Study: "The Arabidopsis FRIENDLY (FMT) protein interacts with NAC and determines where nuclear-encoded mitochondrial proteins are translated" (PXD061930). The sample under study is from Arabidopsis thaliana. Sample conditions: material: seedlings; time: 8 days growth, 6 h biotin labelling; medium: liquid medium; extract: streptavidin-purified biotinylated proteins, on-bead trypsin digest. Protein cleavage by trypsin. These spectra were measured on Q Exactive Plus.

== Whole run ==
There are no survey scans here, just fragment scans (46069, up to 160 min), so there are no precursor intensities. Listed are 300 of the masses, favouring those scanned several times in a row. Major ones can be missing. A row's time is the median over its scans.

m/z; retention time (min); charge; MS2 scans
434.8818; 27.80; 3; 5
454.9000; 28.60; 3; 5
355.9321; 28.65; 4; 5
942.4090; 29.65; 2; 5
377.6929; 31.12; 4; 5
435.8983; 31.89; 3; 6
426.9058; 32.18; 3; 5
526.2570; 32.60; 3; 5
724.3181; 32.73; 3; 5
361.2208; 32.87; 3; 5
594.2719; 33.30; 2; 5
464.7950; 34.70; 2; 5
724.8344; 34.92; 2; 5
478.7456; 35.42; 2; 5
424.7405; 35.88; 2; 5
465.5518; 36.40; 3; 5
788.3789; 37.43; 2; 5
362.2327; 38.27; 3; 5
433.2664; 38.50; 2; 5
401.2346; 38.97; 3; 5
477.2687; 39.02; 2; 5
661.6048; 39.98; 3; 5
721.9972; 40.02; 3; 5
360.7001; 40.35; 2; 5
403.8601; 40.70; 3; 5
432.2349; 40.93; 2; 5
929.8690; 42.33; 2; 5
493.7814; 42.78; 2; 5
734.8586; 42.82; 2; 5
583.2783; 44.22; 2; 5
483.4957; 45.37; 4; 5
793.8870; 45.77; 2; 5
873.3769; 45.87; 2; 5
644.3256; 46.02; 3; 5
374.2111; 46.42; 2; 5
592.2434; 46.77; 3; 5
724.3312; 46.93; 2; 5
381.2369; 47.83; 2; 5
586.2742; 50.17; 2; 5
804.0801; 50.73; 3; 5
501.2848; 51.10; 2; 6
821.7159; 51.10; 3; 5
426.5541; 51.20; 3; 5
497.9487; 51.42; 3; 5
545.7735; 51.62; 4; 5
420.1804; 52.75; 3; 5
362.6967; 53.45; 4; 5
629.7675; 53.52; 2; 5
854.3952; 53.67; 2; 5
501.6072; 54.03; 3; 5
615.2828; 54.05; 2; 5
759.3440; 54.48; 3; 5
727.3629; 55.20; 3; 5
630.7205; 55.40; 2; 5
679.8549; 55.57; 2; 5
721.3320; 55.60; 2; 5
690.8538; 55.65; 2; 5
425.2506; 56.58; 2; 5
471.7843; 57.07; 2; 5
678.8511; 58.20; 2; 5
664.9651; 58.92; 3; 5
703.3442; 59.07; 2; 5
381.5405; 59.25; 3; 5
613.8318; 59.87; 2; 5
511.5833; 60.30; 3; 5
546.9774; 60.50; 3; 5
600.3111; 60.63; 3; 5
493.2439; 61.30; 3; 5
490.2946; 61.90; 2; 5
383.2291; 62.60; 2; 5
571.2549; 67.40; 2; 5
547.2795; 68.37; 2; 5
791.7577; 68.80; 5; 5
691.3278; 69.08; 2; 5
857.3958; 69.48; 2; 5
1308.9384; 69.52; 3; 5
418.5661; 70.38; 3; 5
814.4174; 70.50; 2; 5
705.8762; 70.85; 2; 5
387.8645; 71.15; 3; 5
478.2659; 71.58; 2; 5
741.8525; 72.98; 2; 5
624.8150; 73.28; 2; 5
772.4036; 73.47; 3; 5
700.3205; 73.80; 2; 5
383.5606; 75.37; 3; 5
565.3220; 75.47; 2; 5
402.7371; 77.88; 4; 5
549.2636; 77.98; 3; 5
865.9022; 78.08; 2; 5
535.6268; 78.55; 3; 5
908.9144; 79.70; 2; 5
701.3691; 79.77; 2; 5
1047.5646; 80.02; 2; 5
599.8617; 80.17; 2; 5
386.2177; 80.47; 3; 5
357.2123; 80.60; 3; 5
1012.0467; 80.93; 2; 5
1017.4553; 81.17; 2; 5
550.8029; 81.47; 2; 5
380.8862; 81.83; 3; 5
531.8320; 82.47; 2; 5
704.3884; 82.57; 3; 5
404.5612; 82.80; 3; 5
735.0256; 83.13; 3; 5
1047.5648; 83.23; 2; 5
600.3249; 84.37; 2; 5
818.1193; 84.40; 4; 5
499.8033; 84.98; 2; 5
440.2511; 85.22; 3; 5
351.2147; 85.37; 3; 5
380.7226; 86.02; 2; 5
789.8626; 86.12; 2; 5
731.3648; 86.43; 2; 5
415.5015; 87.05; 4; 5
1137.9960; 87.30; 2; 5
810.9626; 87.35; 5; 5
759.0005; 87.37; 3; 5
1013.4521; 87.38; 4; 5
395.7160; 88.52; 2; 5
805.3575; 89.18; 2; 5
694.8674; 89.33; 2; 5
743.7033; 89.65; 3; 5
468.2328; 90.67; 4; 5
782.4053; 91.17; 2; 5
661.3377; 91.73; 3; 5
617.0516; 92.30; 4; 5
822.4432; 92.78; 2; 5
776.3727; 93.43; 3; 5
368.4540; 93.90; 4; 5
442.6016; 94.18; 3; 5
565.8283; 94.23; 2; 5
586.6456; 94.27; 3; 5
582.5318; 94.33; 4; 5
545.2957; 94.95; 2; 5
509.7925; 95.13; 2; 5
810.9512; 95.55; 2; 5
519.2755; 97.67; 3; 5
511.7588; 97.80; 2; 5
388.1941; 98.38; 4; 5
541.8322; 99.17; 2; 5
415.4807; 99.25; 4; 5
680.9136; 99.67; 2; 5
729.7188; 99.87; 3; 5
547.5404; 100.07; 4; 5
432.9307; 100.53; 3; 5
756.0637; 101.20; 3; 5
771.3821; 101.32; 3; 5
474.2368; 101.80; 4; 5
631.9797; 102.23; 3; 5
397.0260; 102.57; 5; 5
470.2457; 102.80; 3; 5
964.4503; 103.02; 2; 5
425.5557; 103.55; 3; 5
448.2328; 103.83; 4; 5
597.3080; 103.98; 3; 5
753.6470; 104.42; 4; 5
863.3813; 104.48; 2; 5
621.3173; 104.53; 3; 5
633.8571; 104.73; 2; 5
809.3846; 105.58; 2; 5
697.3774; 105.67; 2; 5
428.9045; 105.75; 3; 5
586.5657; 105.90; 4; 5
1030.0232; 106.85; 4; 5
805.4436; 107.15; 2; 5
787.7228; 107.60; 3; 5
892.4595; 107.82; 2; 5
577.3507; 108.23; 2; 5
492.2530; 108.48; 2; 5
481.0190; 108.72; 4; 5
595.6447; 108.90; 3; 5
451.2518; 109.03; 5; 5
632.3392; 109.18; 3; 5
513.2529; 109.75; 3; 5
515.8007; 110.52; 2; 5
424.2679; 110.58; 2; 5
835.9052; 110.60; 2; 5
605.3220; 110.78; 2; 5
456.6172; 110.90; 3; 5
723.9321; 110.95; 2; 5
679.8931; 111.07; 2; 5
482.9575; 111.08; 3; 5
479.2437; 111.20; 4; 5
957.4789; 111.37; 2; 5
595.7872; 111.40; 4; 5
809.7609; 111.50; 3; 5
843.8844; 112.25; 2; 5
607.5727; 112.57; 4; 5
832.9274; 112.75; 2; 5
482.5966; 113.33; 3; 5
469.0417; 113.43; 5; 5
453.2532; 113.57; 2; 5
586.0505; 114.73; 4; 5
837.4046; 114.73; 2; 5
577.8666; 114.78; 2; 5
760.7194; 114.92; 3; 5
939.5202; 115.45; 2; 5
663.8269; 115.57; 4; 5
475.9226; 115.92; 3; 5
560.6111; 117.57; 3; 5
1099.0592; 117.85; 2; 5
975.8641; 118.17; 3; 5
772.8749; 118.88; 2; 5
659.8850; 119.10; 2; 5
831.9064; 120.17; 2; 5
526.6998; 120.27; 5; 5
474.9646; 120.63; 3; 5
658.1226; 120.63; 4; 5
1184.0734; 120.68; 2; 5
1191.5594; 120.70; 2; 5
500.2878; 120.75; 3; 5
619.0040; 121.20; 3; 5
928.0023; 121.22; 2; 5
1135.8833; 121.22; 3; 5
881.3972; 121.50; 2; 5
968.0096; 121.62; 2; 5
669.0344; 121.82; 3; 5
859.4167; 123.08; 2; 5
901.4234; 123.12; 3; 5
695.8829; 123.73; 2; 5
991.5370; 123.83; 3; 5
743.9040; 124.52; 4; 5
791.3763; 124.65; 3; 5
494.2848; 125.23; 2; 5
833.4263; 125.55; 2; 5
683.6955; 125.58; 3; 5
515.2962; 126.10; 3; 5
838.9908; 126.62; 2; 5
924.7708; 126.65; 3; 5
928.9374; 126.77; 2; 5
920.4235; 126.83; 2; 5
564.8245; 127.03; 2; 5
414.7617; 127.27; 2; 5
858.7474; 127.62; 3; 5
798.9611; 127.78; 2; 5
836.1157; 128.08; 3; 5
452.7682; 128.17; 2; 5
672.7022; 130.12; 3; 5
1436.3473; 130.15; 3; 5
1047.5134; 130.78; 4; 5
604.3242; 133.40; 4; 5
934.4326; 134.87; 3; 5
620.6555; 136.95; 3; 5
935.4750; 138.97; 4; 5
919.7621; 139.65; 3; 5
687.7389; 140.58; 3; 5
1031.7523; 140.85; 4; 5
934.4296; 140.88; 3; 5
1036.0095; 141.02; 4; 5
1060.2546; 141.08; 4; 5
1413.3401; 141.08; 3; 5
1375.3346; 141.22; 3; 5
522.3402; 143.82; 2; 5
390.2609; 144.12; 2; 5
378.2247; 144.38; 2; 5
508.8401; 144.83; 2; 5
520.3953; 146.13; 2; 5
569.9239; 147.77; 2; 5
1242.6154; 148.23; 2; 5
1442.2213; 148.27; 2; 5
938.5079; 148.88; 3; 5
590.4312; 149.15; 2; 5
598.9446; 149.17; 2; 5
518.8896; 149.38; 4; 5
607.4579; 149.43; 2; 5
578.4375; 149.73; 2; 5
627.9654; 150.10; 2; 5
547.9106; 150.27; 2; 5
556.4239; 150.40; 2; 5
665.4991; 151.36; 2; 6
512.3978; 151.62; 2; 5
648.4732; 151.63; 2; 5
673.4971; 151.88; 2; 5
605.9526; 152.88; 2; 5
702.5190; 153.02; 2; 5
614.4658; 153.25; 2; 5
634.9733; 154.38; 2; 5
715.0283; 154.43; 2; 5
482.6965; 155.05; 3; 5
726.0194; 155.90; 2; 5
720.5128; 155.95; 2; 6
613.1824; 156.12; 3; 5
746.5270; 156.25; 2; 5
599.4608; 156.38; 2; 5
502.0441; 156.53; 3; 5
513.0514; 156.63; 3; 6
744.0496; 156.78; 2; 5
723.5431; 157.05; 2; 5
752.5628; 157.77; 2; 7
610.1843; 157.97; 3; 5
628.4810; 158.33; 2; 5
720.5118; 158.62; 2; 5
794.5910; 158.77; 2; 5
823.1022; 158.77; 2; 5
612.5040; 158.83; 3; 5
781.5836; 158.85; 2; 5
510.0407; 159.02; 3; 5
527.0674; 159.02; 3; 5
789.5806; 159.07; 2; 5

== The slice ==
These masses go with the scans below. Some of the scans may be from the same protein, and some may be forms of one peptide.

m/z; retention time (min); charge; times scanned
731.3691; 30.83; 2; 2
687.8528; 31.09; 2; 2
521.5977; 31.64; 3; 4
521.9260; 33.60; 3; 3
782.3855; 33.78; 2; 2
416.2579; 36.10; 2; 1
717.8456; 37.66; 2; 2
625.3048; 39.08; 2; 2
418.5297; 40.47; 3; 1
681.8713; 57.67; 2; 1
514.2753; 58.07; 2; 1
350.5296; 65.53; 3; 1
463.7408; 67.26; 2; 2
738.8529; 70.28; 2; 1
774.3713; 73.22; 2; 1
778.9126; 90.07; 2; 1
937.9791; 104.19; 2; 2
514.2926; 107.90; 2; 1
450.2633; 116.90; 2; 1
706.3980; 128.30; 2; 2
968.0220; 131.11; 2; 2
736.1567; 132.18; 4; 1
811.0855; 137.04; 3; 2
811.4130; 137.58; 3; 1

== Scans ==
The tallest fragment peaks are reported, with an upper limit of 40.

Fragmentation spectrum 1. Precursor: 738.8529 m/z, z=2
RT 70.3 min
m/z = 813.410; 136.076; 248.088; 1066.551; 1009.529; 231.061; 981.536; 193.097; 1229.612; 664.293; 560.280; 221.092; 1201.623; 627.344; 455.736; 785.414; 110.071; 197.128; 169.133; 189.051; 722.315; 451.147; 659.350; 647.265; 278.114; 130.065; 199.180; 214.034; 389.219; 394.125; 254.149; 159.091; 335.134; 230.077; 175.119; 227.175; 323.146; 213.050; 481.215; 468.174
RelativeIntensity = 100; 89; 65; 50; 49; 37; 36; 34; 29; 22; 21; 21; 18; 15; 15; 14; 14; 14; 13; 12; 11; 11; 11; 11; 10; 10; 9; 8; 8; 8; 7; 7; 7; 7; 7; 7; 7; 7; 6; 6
What it could be:
* ILREDGEPVGYND (confidence 0.99)
Peak assignments: 136.076 (Y immonium), 169.133 (internal PV-CO), 193.097 (internal GY-CO), 197.128 (internal PV), 199.180 (a(2)), 221.092 (internal GY), 227.175 (b(2)), 230.077 (y(2)-H2O), 231.061 (y(2)-NH3), 248.088 (y(2)), 254.149 (internal PVG), 278.114 (internal YN), 335.134 (internal GYN), 394.125 (y(3)-NH3), 451.147 (y(4)-NH3), 455.736 (b(8)(2+)), 468.174 (y(4)), 627.344 (b(5)), 647.265 (y(6)-NH3), 664.293 (y(6)), 785.414 (a(7)), 813.410 (b(7)), 981.536 (a(9)), 1009.529 (b(9)), 1066.551 (b(10)), 1201.623 (a(11)), 1229.612 (b(11))

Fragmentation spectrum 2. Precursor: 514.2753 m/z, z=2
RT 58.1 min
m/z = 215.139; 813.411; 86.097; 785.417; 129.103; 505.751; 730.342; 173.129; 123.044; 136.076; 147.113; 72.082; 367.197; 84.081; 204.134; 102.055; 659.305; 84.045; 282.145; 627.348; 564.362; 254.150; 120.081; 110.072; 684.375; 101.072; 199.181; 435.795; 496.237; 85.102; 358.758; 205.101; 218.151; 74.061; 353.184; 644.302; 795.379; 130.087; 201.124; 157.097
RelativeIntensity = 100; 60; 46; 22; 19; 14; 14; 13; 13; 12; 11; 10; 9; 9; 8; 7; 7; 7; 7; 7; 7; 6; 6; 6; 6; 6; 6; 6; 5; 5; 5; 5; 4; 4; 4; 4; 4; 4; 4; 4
What it could be:
* ILREDGEPV (confidence 0.45)
Peak assignments: 72.082 (V immonium), 84.045 (E-H2O immonium), 86.097 (L/I immonium), 102.055 (E immonium), 199.181 (a(2)), 215.139 (y(2)), 627.348 (b(5)), 684.375 (b(6)), 785.417 (a(7)), 813.411 (b(7))

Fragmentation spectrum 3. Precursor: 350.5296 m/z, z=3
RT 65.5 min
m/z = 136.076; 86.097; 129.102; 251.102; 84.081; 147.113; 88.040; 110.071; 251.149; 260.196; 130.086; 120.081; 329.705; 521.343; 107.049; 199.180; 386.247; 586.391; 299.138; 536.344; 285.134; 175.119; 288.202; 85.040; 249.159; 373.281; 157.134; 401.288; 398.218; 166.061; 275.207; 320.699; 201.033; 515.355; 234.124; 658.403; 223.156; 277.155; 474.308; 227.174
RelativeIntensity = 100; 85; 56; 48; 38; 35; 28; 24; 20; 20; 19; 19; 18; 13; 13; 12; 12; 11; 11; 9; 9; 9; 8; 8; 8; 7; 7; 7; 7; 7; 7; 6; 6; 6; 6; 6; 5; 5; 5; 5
What it could be:
* DYLHFVKK (confidence 0.99)
Peak assignments: 84.081 (K-NH3 immonium), 86.097 (L/I immonium), 88.040 (a(1)), 110.071 (H immonium), 120.081 (F immonium), 129.102 (y(1)-H2O), 130.086 (y(1)-NH3), 136.076 (Y immonium), 147.113 (y(1)), 223.156 (internal LH-CO), 249.159 (internal YL-CO), 251.102 (a(2)), 251.149 (internal LH), 275.207 (y(2)), 277.155 (internal YL), 285.134 (internal HF), 329.705 (y(5)(2+)), 386.247 (y(6)(2+)), 398.218 (internal LHF), 521.343 (y(4)), 658.403 (y(5))

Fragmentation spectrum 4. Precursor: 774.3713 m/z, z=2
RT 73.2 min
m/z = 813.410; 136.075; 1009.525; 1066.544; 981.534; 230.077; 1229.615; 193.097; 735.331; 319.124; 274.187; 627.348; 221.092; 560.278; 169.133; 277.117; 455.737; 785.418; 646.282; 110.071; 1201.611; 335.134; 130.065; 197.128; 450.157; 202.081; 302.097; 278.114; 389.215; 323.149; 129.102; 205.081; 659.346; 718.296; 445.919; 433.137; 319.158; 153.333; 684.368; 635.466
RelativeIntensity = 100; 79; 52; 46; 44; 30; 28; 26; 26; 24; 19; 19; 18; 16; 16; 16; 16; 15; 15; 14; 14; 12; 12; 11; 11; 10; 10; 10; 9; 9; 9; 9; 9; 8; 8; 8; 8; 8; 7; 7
Against scan 1, the neutral mass is about 71.04 Da heavier. The peaks in common include that scan's b(5), b(7), b(8)(2+), b(9), b(10) and b(11). Moved by the same mass: that scan's y(2) to 319.124 (y(3) here), y(6) to 735.331 (y(7) here).
What it could be:
* ILREDGEPVGYNDA (confidence 0.99)
Peak assignments: 136.075 (Y immonium), 169.133 (internal PV-CO), 193.097 (internal GY-CO), 197.128 (internal PV), 202.081 (internal ND-CO), 205.081 (y(2)), 221.092 (internal GY), 230.077 (internal ND), 278.114 (internal YN), 302.097 (y(3)-NH3), 319.124 (y(3)), 335.134 (internal GYN), 455.737 (b(8)(2+)), 627.348 (b(5)), 646.282 (internal PVGYND), 684.368 (b(6)), 718.296 (y(7)-NH3), 735.331 (y(7)), 785.418 (a(7)), 813.410 (b(7)), 981.534 (a(9)), 1009.525 (b(9)), 1066.544 (b(10)), 1229.615 (b(11))

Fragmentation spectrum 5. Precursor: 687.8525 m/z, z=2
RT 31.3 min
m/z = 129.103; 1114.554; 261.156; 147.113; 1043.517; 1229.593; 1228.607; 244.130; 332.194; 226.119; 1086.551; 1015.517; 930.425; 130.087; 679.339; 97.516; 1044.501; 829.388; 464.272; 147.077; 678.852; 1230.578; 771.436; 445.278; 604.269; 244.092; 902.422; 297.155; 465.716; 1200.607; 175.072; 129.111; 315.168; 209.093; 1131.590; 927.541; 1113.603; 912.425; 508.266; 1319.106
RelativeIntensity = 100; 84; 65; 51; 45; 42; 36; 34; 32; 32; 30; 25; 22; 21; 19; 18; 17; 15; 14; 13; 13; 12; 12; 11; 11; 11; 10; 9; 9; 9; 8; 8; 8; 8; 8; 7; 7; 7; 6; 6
What it could be:
* SSSADRPQTLANK (confidence 0.99)
Peak assignments: 129.103 (y(1)-H2O), 130.087 (y(1)-NH3), 147.077 (a(2)), 147.113 (y(1)), 175.072 (b(2)), 226.119 (internal PQ), 244.092 (b(3)-H2O), 244.130 (y(2)-NH3), 261.156 (y(2)), 315.168 (y(3)-NH3), 332.194 (y(3)), 445.278 (y(4)), 464.272 (y(8)(2+)), 465.716 (b(9)(2+)), 604.269 (b(6)), 678.852 (precursor-H2O(2+)), 679.339 (precursor-NH3(2+)), 771.436 (y(7)), 829.388 (b(8)), 912.425 (b(9)-H2O), 927.541 (y(8)), 930.425 (b(9)), 1015.517 (a(10)), 1043.517 (b(10)), 1086.551 (a(11)), 1113.603 (y(10)), 1114.554 (b(11)), 1200.607 (a(12)), 1228.607 (b(12))

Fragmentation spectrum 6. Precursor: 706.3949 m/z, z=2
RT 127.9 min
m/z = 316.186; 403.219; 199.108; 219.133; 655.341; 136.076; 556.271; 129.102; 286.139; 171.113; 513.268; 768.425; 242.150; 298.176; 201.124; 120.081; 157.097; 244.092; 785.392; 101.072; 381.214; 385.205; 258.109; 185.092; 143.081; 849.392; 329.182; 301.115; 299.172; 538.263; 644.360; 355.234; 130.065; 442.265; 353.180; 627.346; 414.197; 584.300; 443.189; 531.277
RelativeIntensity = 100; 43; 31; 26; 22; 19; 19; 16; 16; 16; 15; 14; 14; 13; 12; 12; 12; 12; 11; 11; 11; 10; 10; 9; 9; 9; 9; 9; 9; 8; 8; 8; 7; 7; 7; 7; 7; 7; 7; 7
What it could be:
* AADQGLVILQSPTV (confidence 0.99)
Peak assignments: 101.072 (Q immonium), 143.081 (b(2)), 157.097 (internal SP-CO), 171.113 (internal GL), 185.092 (internal SP), 199.108 (internal PT), 201.124 (y(2)-H2O), 219.133 (y(2)), 242.150 (internal LQ), 244.092 (internal DQ), 258.109 (b(3)), 286.139 (internal SPT), 298.176 (y(3)-H2O), 299.172 (internal QGL), 301.115 (internal DQG), 316.186 (y(3)), 329.182 (internal LQS), 355.234 (internal ILQ), 385.205 (y(4)-H2O), 403.219 (y(4)), 414.197 (internal DQGL), 442.265 (internal ILQS), 443.189 (b(5)), 513.268 (y(5)-H2O), 531.277 (y(5)), 538.263 (b(6)-H2O), 556.271 (b(6)), 627.346 (a(7)), 644.360 (y(6)), 655.341 (b(7)), 768.425 (b(8))

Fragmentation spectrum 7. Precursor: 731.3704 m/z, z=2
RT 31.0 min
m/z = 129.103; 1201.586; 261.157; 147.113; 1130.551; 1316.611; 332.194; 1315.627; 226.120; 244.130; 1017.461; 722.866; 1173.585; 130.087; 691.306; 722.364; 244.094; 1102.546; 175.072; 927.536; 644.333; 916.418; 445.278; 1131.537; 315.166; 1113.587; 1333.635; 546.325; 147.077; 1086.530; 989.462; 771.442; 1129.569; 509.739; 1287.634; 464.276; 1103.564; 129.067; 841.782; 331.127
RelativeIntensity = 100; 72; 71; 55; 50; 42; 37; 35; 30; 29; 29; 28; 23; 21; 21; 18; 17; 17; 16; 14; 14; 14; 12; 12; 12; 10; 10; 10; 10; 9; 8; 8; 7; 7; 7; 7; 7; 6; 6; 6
Against scan 5, this peptide measures about 87.04 Da heavier. Recurring here: scan 5's y(1), y(2), y(3), y(4), y(7), y(8), y(8)(2+) and y(10). Shifted by that mass: that scan's b(6) to 691.306 (b(7) here), b(8) to 916.418 (b(9) here), b(9) to 1017.461 (b(10) here), b(10) to 1130.551 (b(11) here), b(11) to 1201.586 (b(12) here).
What it could be:
* SSSSADRPQTLANK (confidence 0.99)
Peak assignments: 129.103 (y(1)-H2O), 130.087 (y(1)-NH3), 147.077 (a(2)), 147.113 (y(1)), 175.072 (b(2)), 226.120 (internal PQ), 244.094 (b(3)-H2O), 244.130 (y(2)-NH3), 261.157 (y(2)), 315.166 (y(3)-NH3), 331.127 (b(4)-H2O), 332.194 (y(3)), 445.278 (y(4)), 464.276 (y(8)(2+)), 546.325 (y(5)), 644.333 (y(12)(2+)), 691.306 (b(7)), 722.364 (precursor-H2O(2+)), 722.866 (precursor-NH3(2+)), 771.442 (y(7)), 916.418 (b(9)), 927.536 (y(8)), 989.462 (a(10)), 1017.461 (b(10)), 1102.546 (a(11)), 1113.587 (y(10)), 1130.551 (b(11)), 1173.585 (a(12)), 1201.586 (b(12)), 1287.634 (a(13)), 1315.627 (b(13))

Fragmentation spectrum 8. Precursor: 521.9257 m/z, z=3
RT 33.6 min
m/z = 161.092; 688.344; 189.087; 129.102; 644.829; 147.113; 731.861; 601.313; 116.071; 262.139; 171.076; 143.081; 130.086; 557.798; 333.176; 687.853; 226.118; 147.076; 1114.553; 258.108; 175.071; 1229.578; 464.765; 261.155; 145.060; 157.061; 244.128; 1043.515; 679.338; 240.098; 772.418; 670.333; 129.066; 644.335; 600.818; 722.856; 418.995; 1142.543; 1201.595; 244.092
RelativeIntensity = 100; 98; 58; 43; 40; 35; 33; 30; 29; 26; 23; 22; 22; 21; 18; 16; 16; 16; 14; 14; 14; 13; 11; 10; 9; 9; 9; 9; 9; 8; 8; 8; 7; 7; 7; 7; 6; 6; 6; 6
What it could be:
* TSSSSADRPQTLAN[Deamidated]K (confidence 0.95)
Peak assignments: 129.102 (y(1)-H2O), 130.086 (y(1)-NH3), 147.076 (internal SS-CO), 147.113 (y(1)), 157.061 (internal SS-H2O), 161.092 (a(2)), 171.076 (b(2)-H2O), 175.071 (internal SS), 189.087 (b(2)), 226.118 (internal PQ), 244.128 (y(2)-H2O), 258.108 (b(3)-H2O), 262.139 (y(2)), 333.176 (y(3)), 464.765 (y(8)(2+)), 557.798 (y(10)(2+)), 601.313 (y(11)(2+)), 644.829 (y(12)(2+)), 679.338 (y(13)-H2O(2+)), 688.344 (y(13)(2+)), 722.856 (y(14)-H2O(2+)), 731.861 (y(14)(2+)), 772.418 (y(7))

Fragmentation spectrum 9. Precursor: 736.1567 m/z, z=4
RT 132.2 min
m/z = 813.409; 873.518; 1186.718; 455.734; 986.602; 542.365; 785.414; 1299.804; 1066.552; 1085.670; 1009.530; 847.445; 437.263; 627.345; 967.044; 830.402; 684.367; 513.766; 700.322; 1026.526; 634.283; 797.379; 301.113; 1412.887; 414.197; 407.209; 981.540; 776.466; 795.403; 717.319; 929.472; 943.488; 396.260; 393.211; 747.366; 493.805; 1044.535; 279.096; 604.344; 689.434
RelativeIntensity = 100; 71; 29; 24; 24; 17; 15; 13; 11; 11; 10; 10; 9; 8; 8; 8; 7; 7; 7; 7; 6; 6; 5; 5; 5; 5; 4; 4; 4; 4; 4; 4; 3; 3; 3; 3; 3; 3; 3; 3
Relative to scan 4, the neutral mass is about 1393.87 Da heavier. Shared peaks include that scan's b(5), b(6), b(7), b(8)(2+), b(9) and b(10).
What it could be:
* ILREDGEPVGYNDALITVLPSFPGIKK (confidence 0.98)
Peak assignments: 301.113 (internal NDA), 396.260 (internal PGIK), 407.209 (b(7)(2+)), 414.197 (internal NDAL), 437.263 (y(8)(2+)), 455.734 (b(8)(2+)), 493.805 (y(9)(2+)), 542.365 (y(5)), 627.345 (b(5)), 684.367 (b(6)), 689.434 (y(6)), 776.466 (y(7)), 785.414 (a(7)), 795.403 (b(7)-H2O), 813.409 (b(7)), 873.518 (y(8)), 967.044 (y(18)(2+)), 981.540 (a(9)), 986.602 (y(9)), 1009.530 (b(9)), 1026.526 (b(19)-NH3(2+)), 1066.552 (b(10)), 1085.670 (y(10)), 1186.718 (y(11)), 1299.804 (y(12)), 1412.887 (y(13))

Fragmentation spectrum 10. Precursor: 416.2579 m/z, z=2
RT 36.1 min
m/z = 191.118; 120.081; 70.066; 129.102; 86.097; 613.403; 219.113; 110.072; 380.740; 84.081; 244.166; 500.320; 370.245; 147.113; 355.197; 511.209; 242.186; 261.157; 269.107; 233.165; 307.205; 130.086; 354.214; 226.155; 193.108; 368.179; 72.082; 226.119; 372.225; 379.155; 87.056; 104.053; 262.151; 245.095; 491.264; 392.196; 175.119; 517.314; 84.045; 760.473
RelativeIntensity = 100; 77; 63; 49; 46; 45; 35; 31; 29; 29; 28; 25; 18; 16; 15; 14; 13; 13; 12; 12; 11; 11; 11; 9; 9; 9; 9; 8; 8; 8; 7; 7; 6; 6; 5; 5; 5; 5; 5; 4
What it could be:
* AFLKQPK (confidence 0.99)
Peak assignments: 70.066 (P immonium), 84.045 (Q-NH3 immonium), 84.081 (K-NH3 immonium), 86.097 (L/I immonium), 120.081 (F immonium), 129.102 (y(1)-H2O), 130.086 (y(1)-NH3), 147.113 (y(1)), 191.118 (a(2)), 219.113 (b(2)), 226.119 (internal QP), 226.155 (y(2)-H2O), 242.186 (internal LK), 244.166 (y(2)), 307.205 (y(5)(2+)), 354.214 (y(3)-H2O), 355.197 (y(3)-NH3), 370.245 (internal LKQ), 372.225 (y(3)), 380.740 (y(6)(2+)), 500.320 (y(4)), 517.314 (internal FLKQ), 613.403 (y(5)), 760.473 (y(6))

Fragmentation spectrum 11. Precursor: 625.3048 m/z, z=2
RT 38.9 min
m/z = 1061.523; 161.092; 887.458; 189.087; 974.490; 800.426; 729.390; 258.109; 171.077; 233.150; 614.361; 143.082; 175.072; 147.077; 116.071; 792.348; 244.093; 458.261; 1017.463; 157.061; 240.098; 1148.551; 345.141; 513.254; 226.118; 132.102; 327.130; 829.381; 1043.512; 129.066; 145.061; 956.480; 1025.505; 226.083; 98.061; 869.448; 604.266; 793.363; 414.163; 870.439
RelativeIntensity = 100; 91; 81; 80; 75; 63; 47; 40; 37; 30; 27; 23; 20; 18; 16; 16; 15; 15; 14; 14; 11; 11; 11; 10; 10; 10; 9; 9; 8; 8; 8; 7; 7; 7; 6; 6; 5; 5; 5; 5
What it could be:
* TSSSSADRPQTL (confidence 0.99)
Peak assignments: 132.102 (y(1)), 147.077 (internal SS-CO), 157.061 (internal SS-H2O), 161.092 (a(2)), 171.077 (b(2)-H2O), 175.072 (internal SS), 189.087 (b(2)), 226.118 (internal PQ), 233.150 (y(2)), 258.109 (b(3)-H2O), 345.141 (b(4)-H2O), 458.261 (y(4)), 614.361 (y(5)), 729.390 (y(6)), 792.348 (b(8)), 800.426 (y(7)), 869.448 (y(8)-H2O), 870.439 (y(8)-NH3), 887.458 (y(8)), 956.480 (y(9)-H2O), 974.490 (y(9)), 1017.463 (b(10)), 1043.512 (y(10)-H2O), 1061.523 (y(10)), 1148.551 (y(11))

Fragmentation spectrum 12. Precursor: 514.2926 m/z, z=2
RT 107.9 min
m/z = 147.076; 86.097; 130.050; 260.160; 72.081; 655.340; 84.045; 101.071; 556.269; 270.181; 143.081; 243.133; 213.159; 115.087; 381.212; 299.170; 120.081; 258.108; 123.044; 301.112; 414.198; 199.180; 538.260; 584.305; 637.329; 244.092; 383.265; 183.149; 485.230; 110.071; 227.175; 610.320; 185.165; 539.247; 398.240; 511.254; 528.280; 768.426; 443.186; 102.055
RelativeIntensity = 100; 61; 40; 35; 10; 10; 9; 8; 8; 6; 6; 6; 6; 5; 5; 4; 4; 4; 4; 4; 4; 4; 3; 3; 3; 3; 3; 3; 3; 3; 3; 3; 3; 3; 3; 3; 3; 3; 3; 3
Against scan 6, this peptide measures about 384.20 Da lighter. Recurring here: scan 6's b(2), b(3), b(5), b(6), b(7) and b(8). Moved by the same mass: that scan's y(5) to 147.076 (y(1) here), y(6) to 260.160 (y(2) here).
What it could be:
* AADQGLVILQ (confidence 0.99)
Peak assignments: 72.081 (V immonium), 84.045 (Q-NH3 immonium), 86.097 (L/I immonium), 101.071 (Q immonium), 115.087 (a(2)), 130.050 (y(1)-NH3), 143.081 (b(2)), 147.076 (y(1)), 185.165 (internal LV-CO), 199.180 (internal IL-CO), 213.159 (internal LV), 227.175 (internal IL), 243.133 (y(2)-NH3), 244.092 (internal DQ), 258.108 (b(3)), 260.160 (y(2)), 270.181 (internal GLV), 299.170 (internal QGL), 301.112 (internal DQG), 383.265 (internal GLVI), 398.240 (internal QGLV), 414.198 (internal DQGL), 443.186 (b(5)), 528.280 (a(6)), 538.260 (b(6)-H2O), 539.247 (b(6)-NH3), 556.269 (b(6)), 637.329 (b(7)-H2O), 655.340 (b(7)), 768.426 (b(8))

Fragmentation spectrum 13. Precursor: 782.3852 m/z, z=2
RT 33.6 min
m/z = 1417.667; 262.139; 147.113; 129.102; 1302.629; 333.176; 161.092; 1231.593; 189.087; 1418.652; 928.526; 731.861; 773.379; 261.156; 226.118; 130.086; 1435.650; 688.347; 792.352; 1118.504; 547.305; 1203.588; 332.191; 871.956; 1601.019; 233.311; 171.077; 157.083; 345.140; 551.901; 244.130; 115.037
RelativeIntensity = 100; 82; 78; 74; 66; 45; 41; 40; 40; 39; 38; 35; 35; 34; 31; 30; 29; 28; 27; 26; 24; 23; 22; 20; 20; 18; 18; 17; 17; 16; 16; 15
The same neutral mass as scan 8, in a different charge state and at about the same time. The peaks in common include that scan's b(2), y(1), y(2), y(3), y(13)(2+) and y(14)(2+).
What it could be:
* TSSSSADRPQTLAN[Deamidated]K (confidence 0.99)
Peak assignments: 129.102 (y(1)-H2O), 130.086 (y(1)-NH3), 147.113 (y(1)), 161.092 (a(2)), 171.077 (b(2)-H2O), 189.087 (b(2)), 226.118 (internal PQ), 244.130 (y(2)-H2O), 262.139 (y(2)), 333.176 (y(3)), 345.140 (b(4)-H2O), 547.305 (y(5)), 688.347 (y(13)(2+)), 731.861 (y(14)(2+)), 773.379 (precursor-H2O(2+)), 792.352 (b(8)), 928.526 (y(8)), 1118.504 (b(11)), 1231.593 (b(12)), 1302.629 (b(13)), 1417.667 (b(14))

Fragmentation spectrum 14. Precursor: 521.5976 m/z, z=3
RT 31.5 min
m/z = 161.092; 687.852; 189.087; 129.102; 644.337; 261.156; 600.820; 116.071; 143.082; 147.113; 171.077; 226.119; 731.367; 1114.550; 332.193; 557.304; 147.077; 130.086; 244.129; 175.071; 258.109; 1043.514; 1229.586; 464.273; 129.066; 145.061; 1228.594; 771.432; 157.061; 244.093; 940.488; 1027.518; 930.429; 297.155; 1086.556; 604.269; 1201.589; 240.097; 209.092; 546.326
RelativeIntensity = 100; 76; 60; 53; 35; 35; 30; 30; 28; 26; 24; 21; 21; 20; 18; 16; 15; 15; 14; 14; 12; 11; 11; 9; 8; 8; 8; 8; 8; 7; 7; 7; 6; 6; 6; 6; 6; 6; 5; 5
Compared with scan 8, the neutral mass is about 0.98 Da lighter. Recurring here: scan 8's b(2) and y(1). Moved by the same mass, divided by the ion's charge: scan 8's y(2) to 261.156, y(3) to 332.193, y(7) to 771.432, y(8)(2+) to 464.273, y(10)(2+) to 557.304.
What it could be:
* TSSSSADRPQTLANK (confidence 0.99)
Peak assignments: 129.102 (y(1)-H2O), 130.086 (y(1)-NH3), 147.077 (internal SS-CO), 147.113 (y(1)), 157.061 (internal SS-H2O), 161.092 (a(2)), 171.077 (b(2)-H2O), 175.071 (internal SS), 189.087 (b(2)), 226.119 (internal PQ), 244.129 (y(2)-NH3), 258.109 (b(3)-H2O), 261.156 (y(2)), 332.193 (y(3)), 464.273 (y(8)(2+)), 546.326 (y(5)), 557.304 (y(10)(2+)), 600.820 (y(11)(2+)), 644.337 (y(12)(2+)), 687.852 (y(13)(2+)), 731.367 (y(14)(2+)), 771.432 (y(7))

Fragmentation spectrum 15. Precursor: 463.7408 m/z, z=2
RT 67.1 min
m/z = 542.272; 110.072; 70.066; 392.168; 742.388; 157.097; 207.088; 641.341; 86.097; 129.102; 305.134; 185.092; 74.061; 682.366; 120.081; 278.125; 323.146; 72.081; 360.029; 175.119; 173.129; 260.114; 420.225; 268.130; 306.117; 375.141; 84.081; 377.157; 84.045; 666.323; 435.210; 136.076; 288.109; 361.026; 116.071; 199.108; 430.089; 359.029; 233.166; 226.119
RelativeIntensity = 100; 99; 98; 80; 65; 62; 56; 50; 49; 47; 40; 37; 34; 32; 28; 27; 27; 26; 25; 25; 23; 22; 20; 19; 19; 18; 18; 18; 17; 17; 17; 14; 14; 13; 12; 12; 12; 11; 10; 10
What it could be:
* SPTVGYFR (confidence 0.99)
Peak assignments: 70.066 (P immonium), 72.081 (V immonium), 74.061 (T immonium), 120.081 (F immonium), 136.076 (Y immonium), 157.097 (a(2)), 175.119 (y(1)), 185.092 (b(2)), 199.108 (internal PT), 268.130 (b(3)-H2O), 420.225 (y(7)(2+)), 542.272 (y(4)), 641.341 (y(5)), 742.388 (y(6))

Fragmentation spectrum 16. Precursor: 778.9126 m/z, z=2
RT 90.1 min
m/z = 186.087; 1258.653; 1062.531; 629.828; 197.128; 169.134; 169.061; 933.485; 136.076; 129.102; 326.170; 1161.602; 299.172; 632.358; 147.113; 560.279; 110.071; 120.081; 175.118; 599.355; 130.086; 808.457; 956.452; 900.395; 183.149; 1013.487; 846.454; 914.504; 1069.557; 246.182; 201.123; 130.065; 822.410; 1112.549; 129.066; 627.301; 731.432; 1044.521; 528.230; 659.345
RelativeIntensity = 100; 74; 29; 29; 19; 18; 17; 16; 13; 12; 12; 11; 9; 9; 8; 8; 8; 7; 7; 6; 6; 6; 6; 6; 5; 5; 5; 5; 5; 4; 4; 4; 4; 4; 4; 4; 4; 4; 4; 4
What it could be:
* GQIPVESDVSGEIVK (confidence 0.99)
Peak assignments: 129.102 (y(1)-H2O), 130.086 (y(1)-NH3), 147.113 (y(1)), 169.061 (b(2)-NH3), 169.134 (internal PV-CO), 186.087 (b(2)), 197.128 (internal PV), 246.182 (y(2)), 299.172 (b(3)), 326.170 (internal PVE), 528.230 (internal PVESD), 627.301 (internal PVESDV), 629.828 (y(12)(2+)), 632.358 (y(6)), 731.432 (y(7)), 846.454 (y(8)), 933.485 (y(9)), 1044.521 (y(10)-H2O), 1062.531 (y(10)), 1161.602 (y(11)), 1258.653 (y(12))

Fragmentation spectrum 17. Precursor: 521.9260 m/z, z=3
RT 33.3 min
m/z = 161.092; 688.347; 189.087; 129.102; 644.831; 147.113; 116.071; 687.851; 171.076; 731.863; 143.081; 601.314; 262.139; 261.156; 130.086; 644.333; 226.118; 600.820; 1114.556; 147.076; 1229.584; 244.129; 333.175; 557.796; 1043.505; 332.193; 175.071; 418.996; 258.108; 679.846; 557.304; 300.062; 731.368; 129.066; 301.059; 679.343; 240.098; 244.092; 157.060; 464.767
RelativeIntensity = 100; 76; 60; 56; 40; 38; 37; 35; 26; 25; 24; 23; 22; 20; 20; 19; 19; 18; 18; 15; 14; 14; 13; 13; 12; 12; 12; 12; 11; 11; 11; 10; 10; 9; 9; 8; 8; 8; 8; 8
Same neutral mass as scan 13, in a different charge state and at about the same time. Recurring here: scan 13's b(2), y(1), y(2), y(3), y(13)(2+) and y(14)(2+).
What it could be:
* TSSSSADRPQTLAN[Deamidated]K (confidence 0.70)
* TSSSSADRPQ[Deamidated]TLANK (confidence 0.15)
The fragments leave the site open.
Peak assignments for the leading candidate: 129.102 (y(1)-H2O), 130.086 (y(1)-NH3), 147.076 (internal SS-CO), 147.113 (y(1)), 157.060 (internal SS-H2O), 161.092 (a(2)), 171.076 (b(2)-H2O), 175.071 (internal SS), 189.087 (b(2)), 226.118 (internal PQ), 244.129 (y(2)-H2O), 258.108 (b(3)-H2O), 262.139 (y(2)), 333.175 (y(3)), 464.767 (y(8)(2+)), 557.796 (y(10)(2+)), 601.314 (y(11)(2+)), 644.831 (y(12)(2+)), 679.343 (y(13)-H2O(2+)), 679.846 (y(13)-H2O(2+) M+1), 688.347 (y(13)(2+)), 731.863 (y(14)(2+))

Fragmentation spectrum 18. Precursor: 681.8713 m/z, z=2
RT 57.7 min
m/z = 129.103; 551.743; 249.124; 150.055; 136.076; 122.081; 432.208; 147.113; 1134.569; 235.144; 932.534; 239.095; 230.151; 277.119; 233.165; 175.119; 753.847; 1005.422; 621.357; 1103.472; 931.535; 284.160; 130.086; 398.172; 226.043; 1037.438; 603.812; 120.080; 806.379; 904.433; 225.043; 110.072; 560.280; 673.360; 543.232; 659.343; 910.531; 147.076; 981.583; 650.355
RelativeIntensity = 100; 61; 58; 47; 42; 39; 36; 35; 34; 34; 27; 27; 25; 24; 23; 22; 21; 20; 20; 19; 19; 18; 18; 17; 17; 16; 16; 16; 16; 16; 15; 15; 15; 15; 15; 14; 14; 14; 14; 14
What it could be: unassigned

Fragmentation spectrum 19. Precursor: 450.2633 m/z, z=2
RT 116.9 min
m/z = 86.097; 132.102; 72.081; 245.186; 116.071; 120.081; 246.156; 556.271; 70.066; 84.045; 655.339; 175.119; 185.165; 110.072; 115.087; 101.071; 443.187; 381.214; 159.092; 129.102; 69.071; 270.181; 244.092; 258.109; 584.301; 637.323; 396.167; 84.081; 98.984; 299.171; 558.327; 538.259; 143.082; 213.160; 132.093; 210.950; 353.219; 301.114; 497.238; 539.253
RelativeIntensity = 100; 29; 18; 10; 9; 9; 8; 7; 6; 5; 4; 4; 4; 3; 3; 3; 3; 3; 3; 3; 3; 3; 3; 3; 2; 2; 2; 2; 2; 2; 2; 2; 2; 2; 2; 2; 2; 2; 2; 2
Relative to scan 12, this peptide measures about 128.06 Da lighter. Shared peaks include that scan's b(2), b(3), b(5), b(6) and b(7). Moved by the same mass: that scan's y(2) to 132.102 (y(1) here).
What it could be:
* AADQGLVIL (confidence 0.99)
Peak assignments: 72.081 (V immonium), 84.045 (Q-NH3 immonium), 86.097 (L/I immonium), 101.071 (Q immonium), 115.087 (a(2)), 132.102 (y(1)), 143.082 (b(2)), 185.165 (internal LV-CO), 213.160 (internal LV), 244.092 (internal DQ), 245.186 (y(2)), 258.109 (b(3)), 270.181 (internal GLV), 299.171 (internal QGL), 301.114 (internal DQG), 443.187 (b(5)), 538.259 (b(6)-H2O), 556.271 (b(6)), 637.323 (b(7)-H2O), 655.339 (b(7))

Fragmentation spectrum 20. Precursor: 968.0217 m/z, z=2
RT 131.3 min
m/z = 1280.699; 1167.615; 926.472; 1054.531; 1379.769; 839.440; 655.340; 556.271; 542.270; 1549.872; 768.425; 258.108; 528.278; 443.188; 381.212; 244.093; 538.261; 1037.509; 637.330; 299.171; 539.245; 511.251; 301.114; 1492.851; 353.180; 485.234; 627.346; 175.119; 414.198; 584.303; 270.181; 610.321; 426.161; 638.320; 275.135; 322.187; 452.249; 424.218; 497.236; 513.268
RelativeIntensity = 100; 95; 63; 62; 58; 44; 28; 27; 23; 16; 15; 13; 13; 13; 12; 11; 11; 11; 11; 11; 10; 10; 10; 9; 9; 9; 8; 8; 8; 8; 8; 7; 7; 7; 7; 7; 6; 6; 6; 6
Relative to scan 6, this peptide measures about 523.25 Da heavier. The peaks in common include that scan's b(3), b(5), b(6), b(7) and b(8). Shifted by that mass: scan 6's y(3) to 839.440 (y(7) here), y(4) to 926.472 (y(8) here), y(5) to 1054.531 (y(9) here), y(6) to 1167.615 (y(10) here).
What it could be:
* AADQGLVILQSPTVGYFR (confidence 0.99)
Peak assignments: 175.119 (y(1)), 244.093 (internal DQ), 258.108 (b(3)), 270.181 (internal GLV), 299.171 (internal QGL), 301.114 (internal DQG), 322.187 (y(2)), 414.198 (internal DQGL), 426.161 (b(5)-NH3), 443.188 (b(5)), 528.278 (a(6)), 538.261 (b(6)-H2O), 539.245 (b(6)-NH3), 542.270 (y(4)), 556.271 (b(6)), 627.346 (a(7)), 637.330 (b(7)-H2O), 638.320 (b(7)-NH3), 655.340 (b(7)), 768.425 (b(8)), 839.440 (y(7)), 926.472 (y(8)), 1037.509 (y(9)-NH3), 1054.531 (y(9)), 1167.615 (y(10)), 1280.699 (y(11)), 1379.769 (y(12)), 1492.851 (y(13)), 1549.872 (y(14))

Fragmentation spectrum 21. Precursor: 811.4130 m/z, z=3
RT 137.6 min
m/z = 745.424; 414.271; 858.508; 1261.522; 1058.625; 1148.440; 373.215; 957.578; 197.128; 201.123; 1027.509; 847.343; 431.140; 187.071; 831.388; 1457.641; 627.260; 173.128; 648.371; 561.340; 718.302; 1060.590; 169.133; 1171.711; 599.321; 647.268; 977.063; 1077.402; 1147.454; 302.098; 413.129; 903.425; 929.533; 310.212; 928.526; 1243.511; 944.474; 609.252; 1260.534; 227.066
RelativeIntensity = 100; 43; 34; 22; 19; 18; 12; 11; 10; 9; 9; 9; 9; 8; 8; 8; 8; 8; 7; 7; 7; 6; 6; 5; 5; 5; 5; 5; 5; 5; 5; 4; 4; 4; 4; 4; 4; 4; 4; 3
What it could be:
* EDGEPVGYN[Deamidated]DALITVLPSFPGIK (confidence 0.95)
Peak assignments: 169.133 (internal PV-CO), 173.128 (internal TV-CO), 187.071 (internal GE), 197.128 (internal PV), 201.123 (internal TV), 227.066 (b(2)-H2O), 302.098 (b(3)), 310.212 (internal VLP), 373.215 (y(7)(2+)), 413.129 (b(4)-H2O), 414.271 (y(4)), 431.140 (b(4)), 561.340 (y(5)), 599.321 (internal PSFPGI), 609.252 (b(6)-H2O), 627.260 (b(6)), 647.268 (internal PVGYN[Deamidated]D), 648.371 (y(6)), 745.424 (y(7)), 847.343 (b(8)), 858.508 (y(8)), 957.578 (y(9)), 1058.625 (y(10)), 1077.402 (b(10)), 1148.440 (b(11)), 1171.711 (y(11)), 1243.511 (b(12)-H2O), 1261.522 (b(12)), 1457.641 (b(14)-H2O)

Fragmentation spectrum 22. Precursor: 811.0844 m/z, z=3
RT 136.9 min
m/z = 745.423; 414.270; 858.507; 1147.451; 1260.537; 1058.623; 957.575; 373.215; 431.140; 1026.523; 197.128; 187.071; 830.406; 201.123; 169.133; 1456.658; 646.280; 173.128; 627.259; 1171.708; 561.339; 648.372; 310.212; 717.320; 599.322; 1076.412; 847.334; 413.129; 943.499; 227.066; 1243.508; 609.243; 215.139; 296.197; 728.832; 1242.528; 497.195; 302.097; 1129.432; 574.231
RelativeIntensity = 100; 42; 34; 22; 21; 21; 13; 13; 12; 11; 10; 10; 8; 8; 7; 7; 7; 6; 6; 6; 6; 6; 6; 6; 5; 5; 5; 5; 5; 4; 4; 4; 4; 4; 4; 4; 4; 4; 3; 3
Against scan 21, the neutral mass is about 0.99 Da lighter. Shared peaks include scan 21's y(5), y(6), y(7), y(7)(2+), y(8), y(9), y(10) and y(11). Moved by the same mass: that scan's b(10) to 1076.412, b(11) to 1147.451, b(12) to 1260.537.
What it could be:
* EDGEPVGYNDALITVLPSFPGIK (confidence 0.99)
Peak assignments: 169.133 (internal PV-CO), 173.128 (internal TV-CO), 187.071 (internal GE), 197.128 (internal PV), 201.123 (internal TV), 215.139 (internal IT), 227.066 (b(2)-H2O), 302.097 (b(3)), 310.212 (internal VLP), 373.215 (y(7)(2+)), 413.129 (b(4)-H2O), 414.270 (y(4)), 431.140 (b(4)), 561.339 (y(5)), 599.322 (internal PSFPGI), 627.259 (b(6)), 646.280 (internal PVGYND), 648.372 (y(6)), 745.423 (y(7)), 858.507 (y(8)), 957.575 (y(9)), 1058.623 (y(10)), 1076.412 (b(10)), 1129.432 (b(11)-H2O), 1147.451 (b(11)), 1171.708 (y(11)), 1242.528 (b(12)-H2O), 1243.508 (b(12)-NH3), 1260.537 (b(12)), 1456.658 (b(14)-H2O)

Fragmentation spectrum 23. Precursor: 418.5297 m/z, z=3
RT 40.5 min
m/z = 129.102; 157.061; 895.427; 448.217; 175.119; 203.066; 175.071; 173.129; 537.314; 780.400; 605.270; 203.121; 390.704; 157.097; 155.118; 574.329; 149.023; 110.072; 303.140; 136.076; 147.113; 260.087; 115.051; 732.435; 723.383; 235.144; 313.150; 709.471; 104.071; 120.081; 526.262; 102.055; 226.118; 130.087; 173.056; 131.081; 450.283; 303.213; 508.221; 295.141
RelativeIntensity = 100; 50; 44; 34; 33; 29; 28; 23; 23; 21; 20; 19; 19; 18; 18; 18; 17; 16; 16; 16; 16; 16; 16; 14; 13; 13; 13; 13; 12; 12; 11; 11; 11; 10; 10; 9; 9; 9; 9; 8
What it could be:
* SDGVDGGESFKR (confidence 0.99)
Peak assignments: 102.055 (E immonium), 120.081 (F immonium), 175.071 (a(2)), 175.119 (y(1)), 203.066 (b(2)), 260.087 (b(3)), 303.213 (y(2)), 390.704 (y(7)(2+)), 448.217 (y(8)(2+)), 450.283 (y(3)), 526.262 (y(10)(2+)), 537.314 (y(4)), 723.383 (y(6)), 780.400 (y(7)), 895.427 (y(8))

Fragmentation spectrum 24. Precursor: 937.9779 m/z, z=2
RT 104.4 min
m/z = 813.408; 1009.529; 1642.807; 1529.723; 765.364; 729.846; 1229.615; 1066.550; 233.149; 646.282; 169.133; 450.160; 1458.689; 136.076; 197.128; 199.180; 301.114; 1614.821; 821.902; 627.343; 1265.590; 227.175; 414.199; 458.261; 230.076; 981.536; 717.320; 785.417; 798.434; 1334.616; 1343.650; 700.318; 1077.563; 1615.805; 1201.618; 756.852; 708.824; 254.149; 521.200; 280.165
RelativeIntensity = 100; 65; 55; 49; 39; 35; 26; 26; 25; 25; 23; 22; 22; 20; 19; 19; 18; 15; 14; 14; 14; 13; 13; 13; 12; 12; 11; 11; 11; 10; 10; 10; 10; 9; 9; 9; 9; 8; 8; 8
Compared with scan 4, this peptide measures about 327.21 Da heavier. The peaks in common include scan 4's b(5), b(7), b(9), b(10) and b(11).
What it could be:
* ILREDGEPVGYNDALIT (confidence 0.99)
Peak assignments: 136.076 (Y immonium), 169.133 (internal PV-CO), 197.128 (internal PV), 199.180 (a(2)), 227.175 (b(2)), 230.076 (internal ND), 233.149 (y(2)), 254.149 (internal PVG), 301.114 (internal NDA), 414.199 (internal NDAL), 450.160 (internal GYND), 627.343 (b(5)), 646.282 (internal PVGYND), 729.846 (b(13)(2+)), 756.852 (b(14)-NH3(2+)), 765.364 (b(14)(2+)), 785.417 (a(7)), 813.408 (b(7)), 821.902 (b(15)(2+)), 981.536 (a(9)), 1009.529 (b(9)), 1066.550 (b(10)), 1201.618 (a(11)), 1229.615 (b(11)), 1343.650 (b(12)), 1458.689 (b(13)), 1529.723 (b(14)), 1642.807 (b(15))

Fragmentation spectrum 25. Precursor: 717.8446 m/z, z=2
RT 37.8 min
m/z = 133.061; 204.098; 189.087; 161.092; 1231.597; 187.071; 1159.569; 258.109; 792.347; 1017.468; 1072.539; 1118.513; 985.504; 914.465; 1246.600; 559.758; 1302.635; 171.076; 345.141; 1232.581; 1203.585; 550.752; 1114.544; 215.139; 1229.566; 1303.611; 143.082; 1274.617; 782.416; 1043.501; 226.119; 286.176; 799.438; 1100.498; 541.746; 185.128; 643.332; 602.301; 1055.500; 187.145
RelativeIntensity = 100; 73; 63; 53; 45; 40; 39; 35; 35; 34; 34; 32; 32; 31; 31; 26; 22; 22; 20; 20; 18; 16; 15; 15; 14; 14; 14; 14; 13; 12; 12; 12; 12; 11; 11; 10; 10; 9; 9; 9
Compared with scan 14, the neutral mass is about 128.10 Da lighter. Shared peaks include scan 14's b(2). Shifted by that mass: scan 14's y(2) to 133.061 (y(1) here), y(3) to 204.098 (y(2) here), y(7) to 643.332 (y(6) here).
What it could be:
* TSSSSADRPQTLAN (confidence 0.99)
Peak assignments: 133.061 (y(1)), 161.092 (a(2)), 171.076 (b(2)-H2O), 185.128 (internal LA), 187.071 (y(2)-NH3), 187.145 (internal TL-CO), 189.087 (b(2)), 204.098 (y(2)), 215.139 (internal TL), 226.119 (internal PQ), 258.109 (b(3)-H2O), 286.176 (internal TLA), 345.141 (b(4)-H2O), 550.752 (b(11)-H2O(2+)), 559.758 (b(11)(2+)), 643.332 (y(6)), 782.416 (y(7)-NH3), 792.347 (b(8)), 799.438 (y(7)), 914.465 (y(8)), 985.504 (y(9)), 1017.468 (b(10)), 1055.500 (y(10)-NH3), 1072.539 (y(10)), 1100.498 (b(11)-H2O), 1118.513 (b(11)), 1159.569 (y(11)), 1229.566 (y(12)-NH3), 1231.597 (b(12)), 1246.600 (y(12)), 1302.635 (b(13))

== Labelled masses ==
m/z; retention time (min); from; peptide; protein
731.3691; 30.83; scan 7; SSSSADRPQTLANK; BLP1
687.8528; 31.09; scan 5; SSSADRPQTLANK; BLP1
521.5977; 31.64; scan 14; TSSSSADRPQTLANK; BLP1
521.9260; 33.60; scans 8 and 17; TSSSSADRPQTLAN[Deamidated]K; BLP1
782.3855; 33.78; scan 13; TSSSSADRPQTLAN[Deamidated]K; BLP1
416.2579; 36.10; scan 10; AFLKQPK; RPS11A (or a close relative)
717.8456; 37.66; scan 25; TSSSSADRPQTLAN; BLP1
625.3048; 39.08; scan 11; TSSSSADRPQTL; BLP1
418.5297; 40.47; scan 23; SDGVDGGESFKR; CID11
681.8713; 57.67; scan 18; unknown; -
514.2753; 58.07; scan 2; ILREDGEPV (only a guess); BLP1, if the peptide is right
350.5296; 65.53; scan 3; DYLHFVKK; RPS11A (or a close relative)
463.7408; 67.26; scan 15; SPTVGYFR; BLP1
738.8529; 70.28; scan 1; ILREDGEPVGYND; BLP1
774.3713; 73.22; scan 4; ILREDGEPVGYNDA; BLP1
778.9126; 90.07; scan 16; GQIPVESDVSGEIVK; BLP1
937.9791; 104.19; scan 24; ILREDGEPVGYNDALIT; BLP1
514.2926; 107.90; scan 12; AADQGLVILQ; BLP1
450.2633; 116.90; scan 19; AADQGLVIL; BLP1
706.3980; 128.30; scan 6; AADQGLVILQSPTV; BLP1
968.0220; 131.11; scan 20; AADQGLVILQSPTVGYFR; BLP1
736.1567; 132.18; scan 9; ILREDGEPVGYNDALITVLPSFPGIKK; BLP1
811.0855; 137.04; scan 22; EDGEPVGYNDALITVLPSFPGIK; BLP1
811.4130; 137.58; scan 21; EDGEPVGYN[Deamidated]DALITVLPSFPGIK; BLP1

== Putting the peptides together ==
- Scans 1, 4, 5, 6, 7, 8, 9, 11, 12, 13, 14, 15, 16, 17, 19, 20, 21, 22, 24 and 25: 16 peptides of Is a member of the PF|00364 Biotin-requiring enzymes family (BLP1, Q8VZ68). These scans cover residues 165-197 and 231-272 of its 274 residues. Scan 2 may belong here too.
- Scans 3 and 10: 2 peptides of Small ribosomal subunit protein uS17z (RPS11A, P16181). These scans cover residues 8-14 and 90-97 of its 160 residues. Each could also come from a close relative.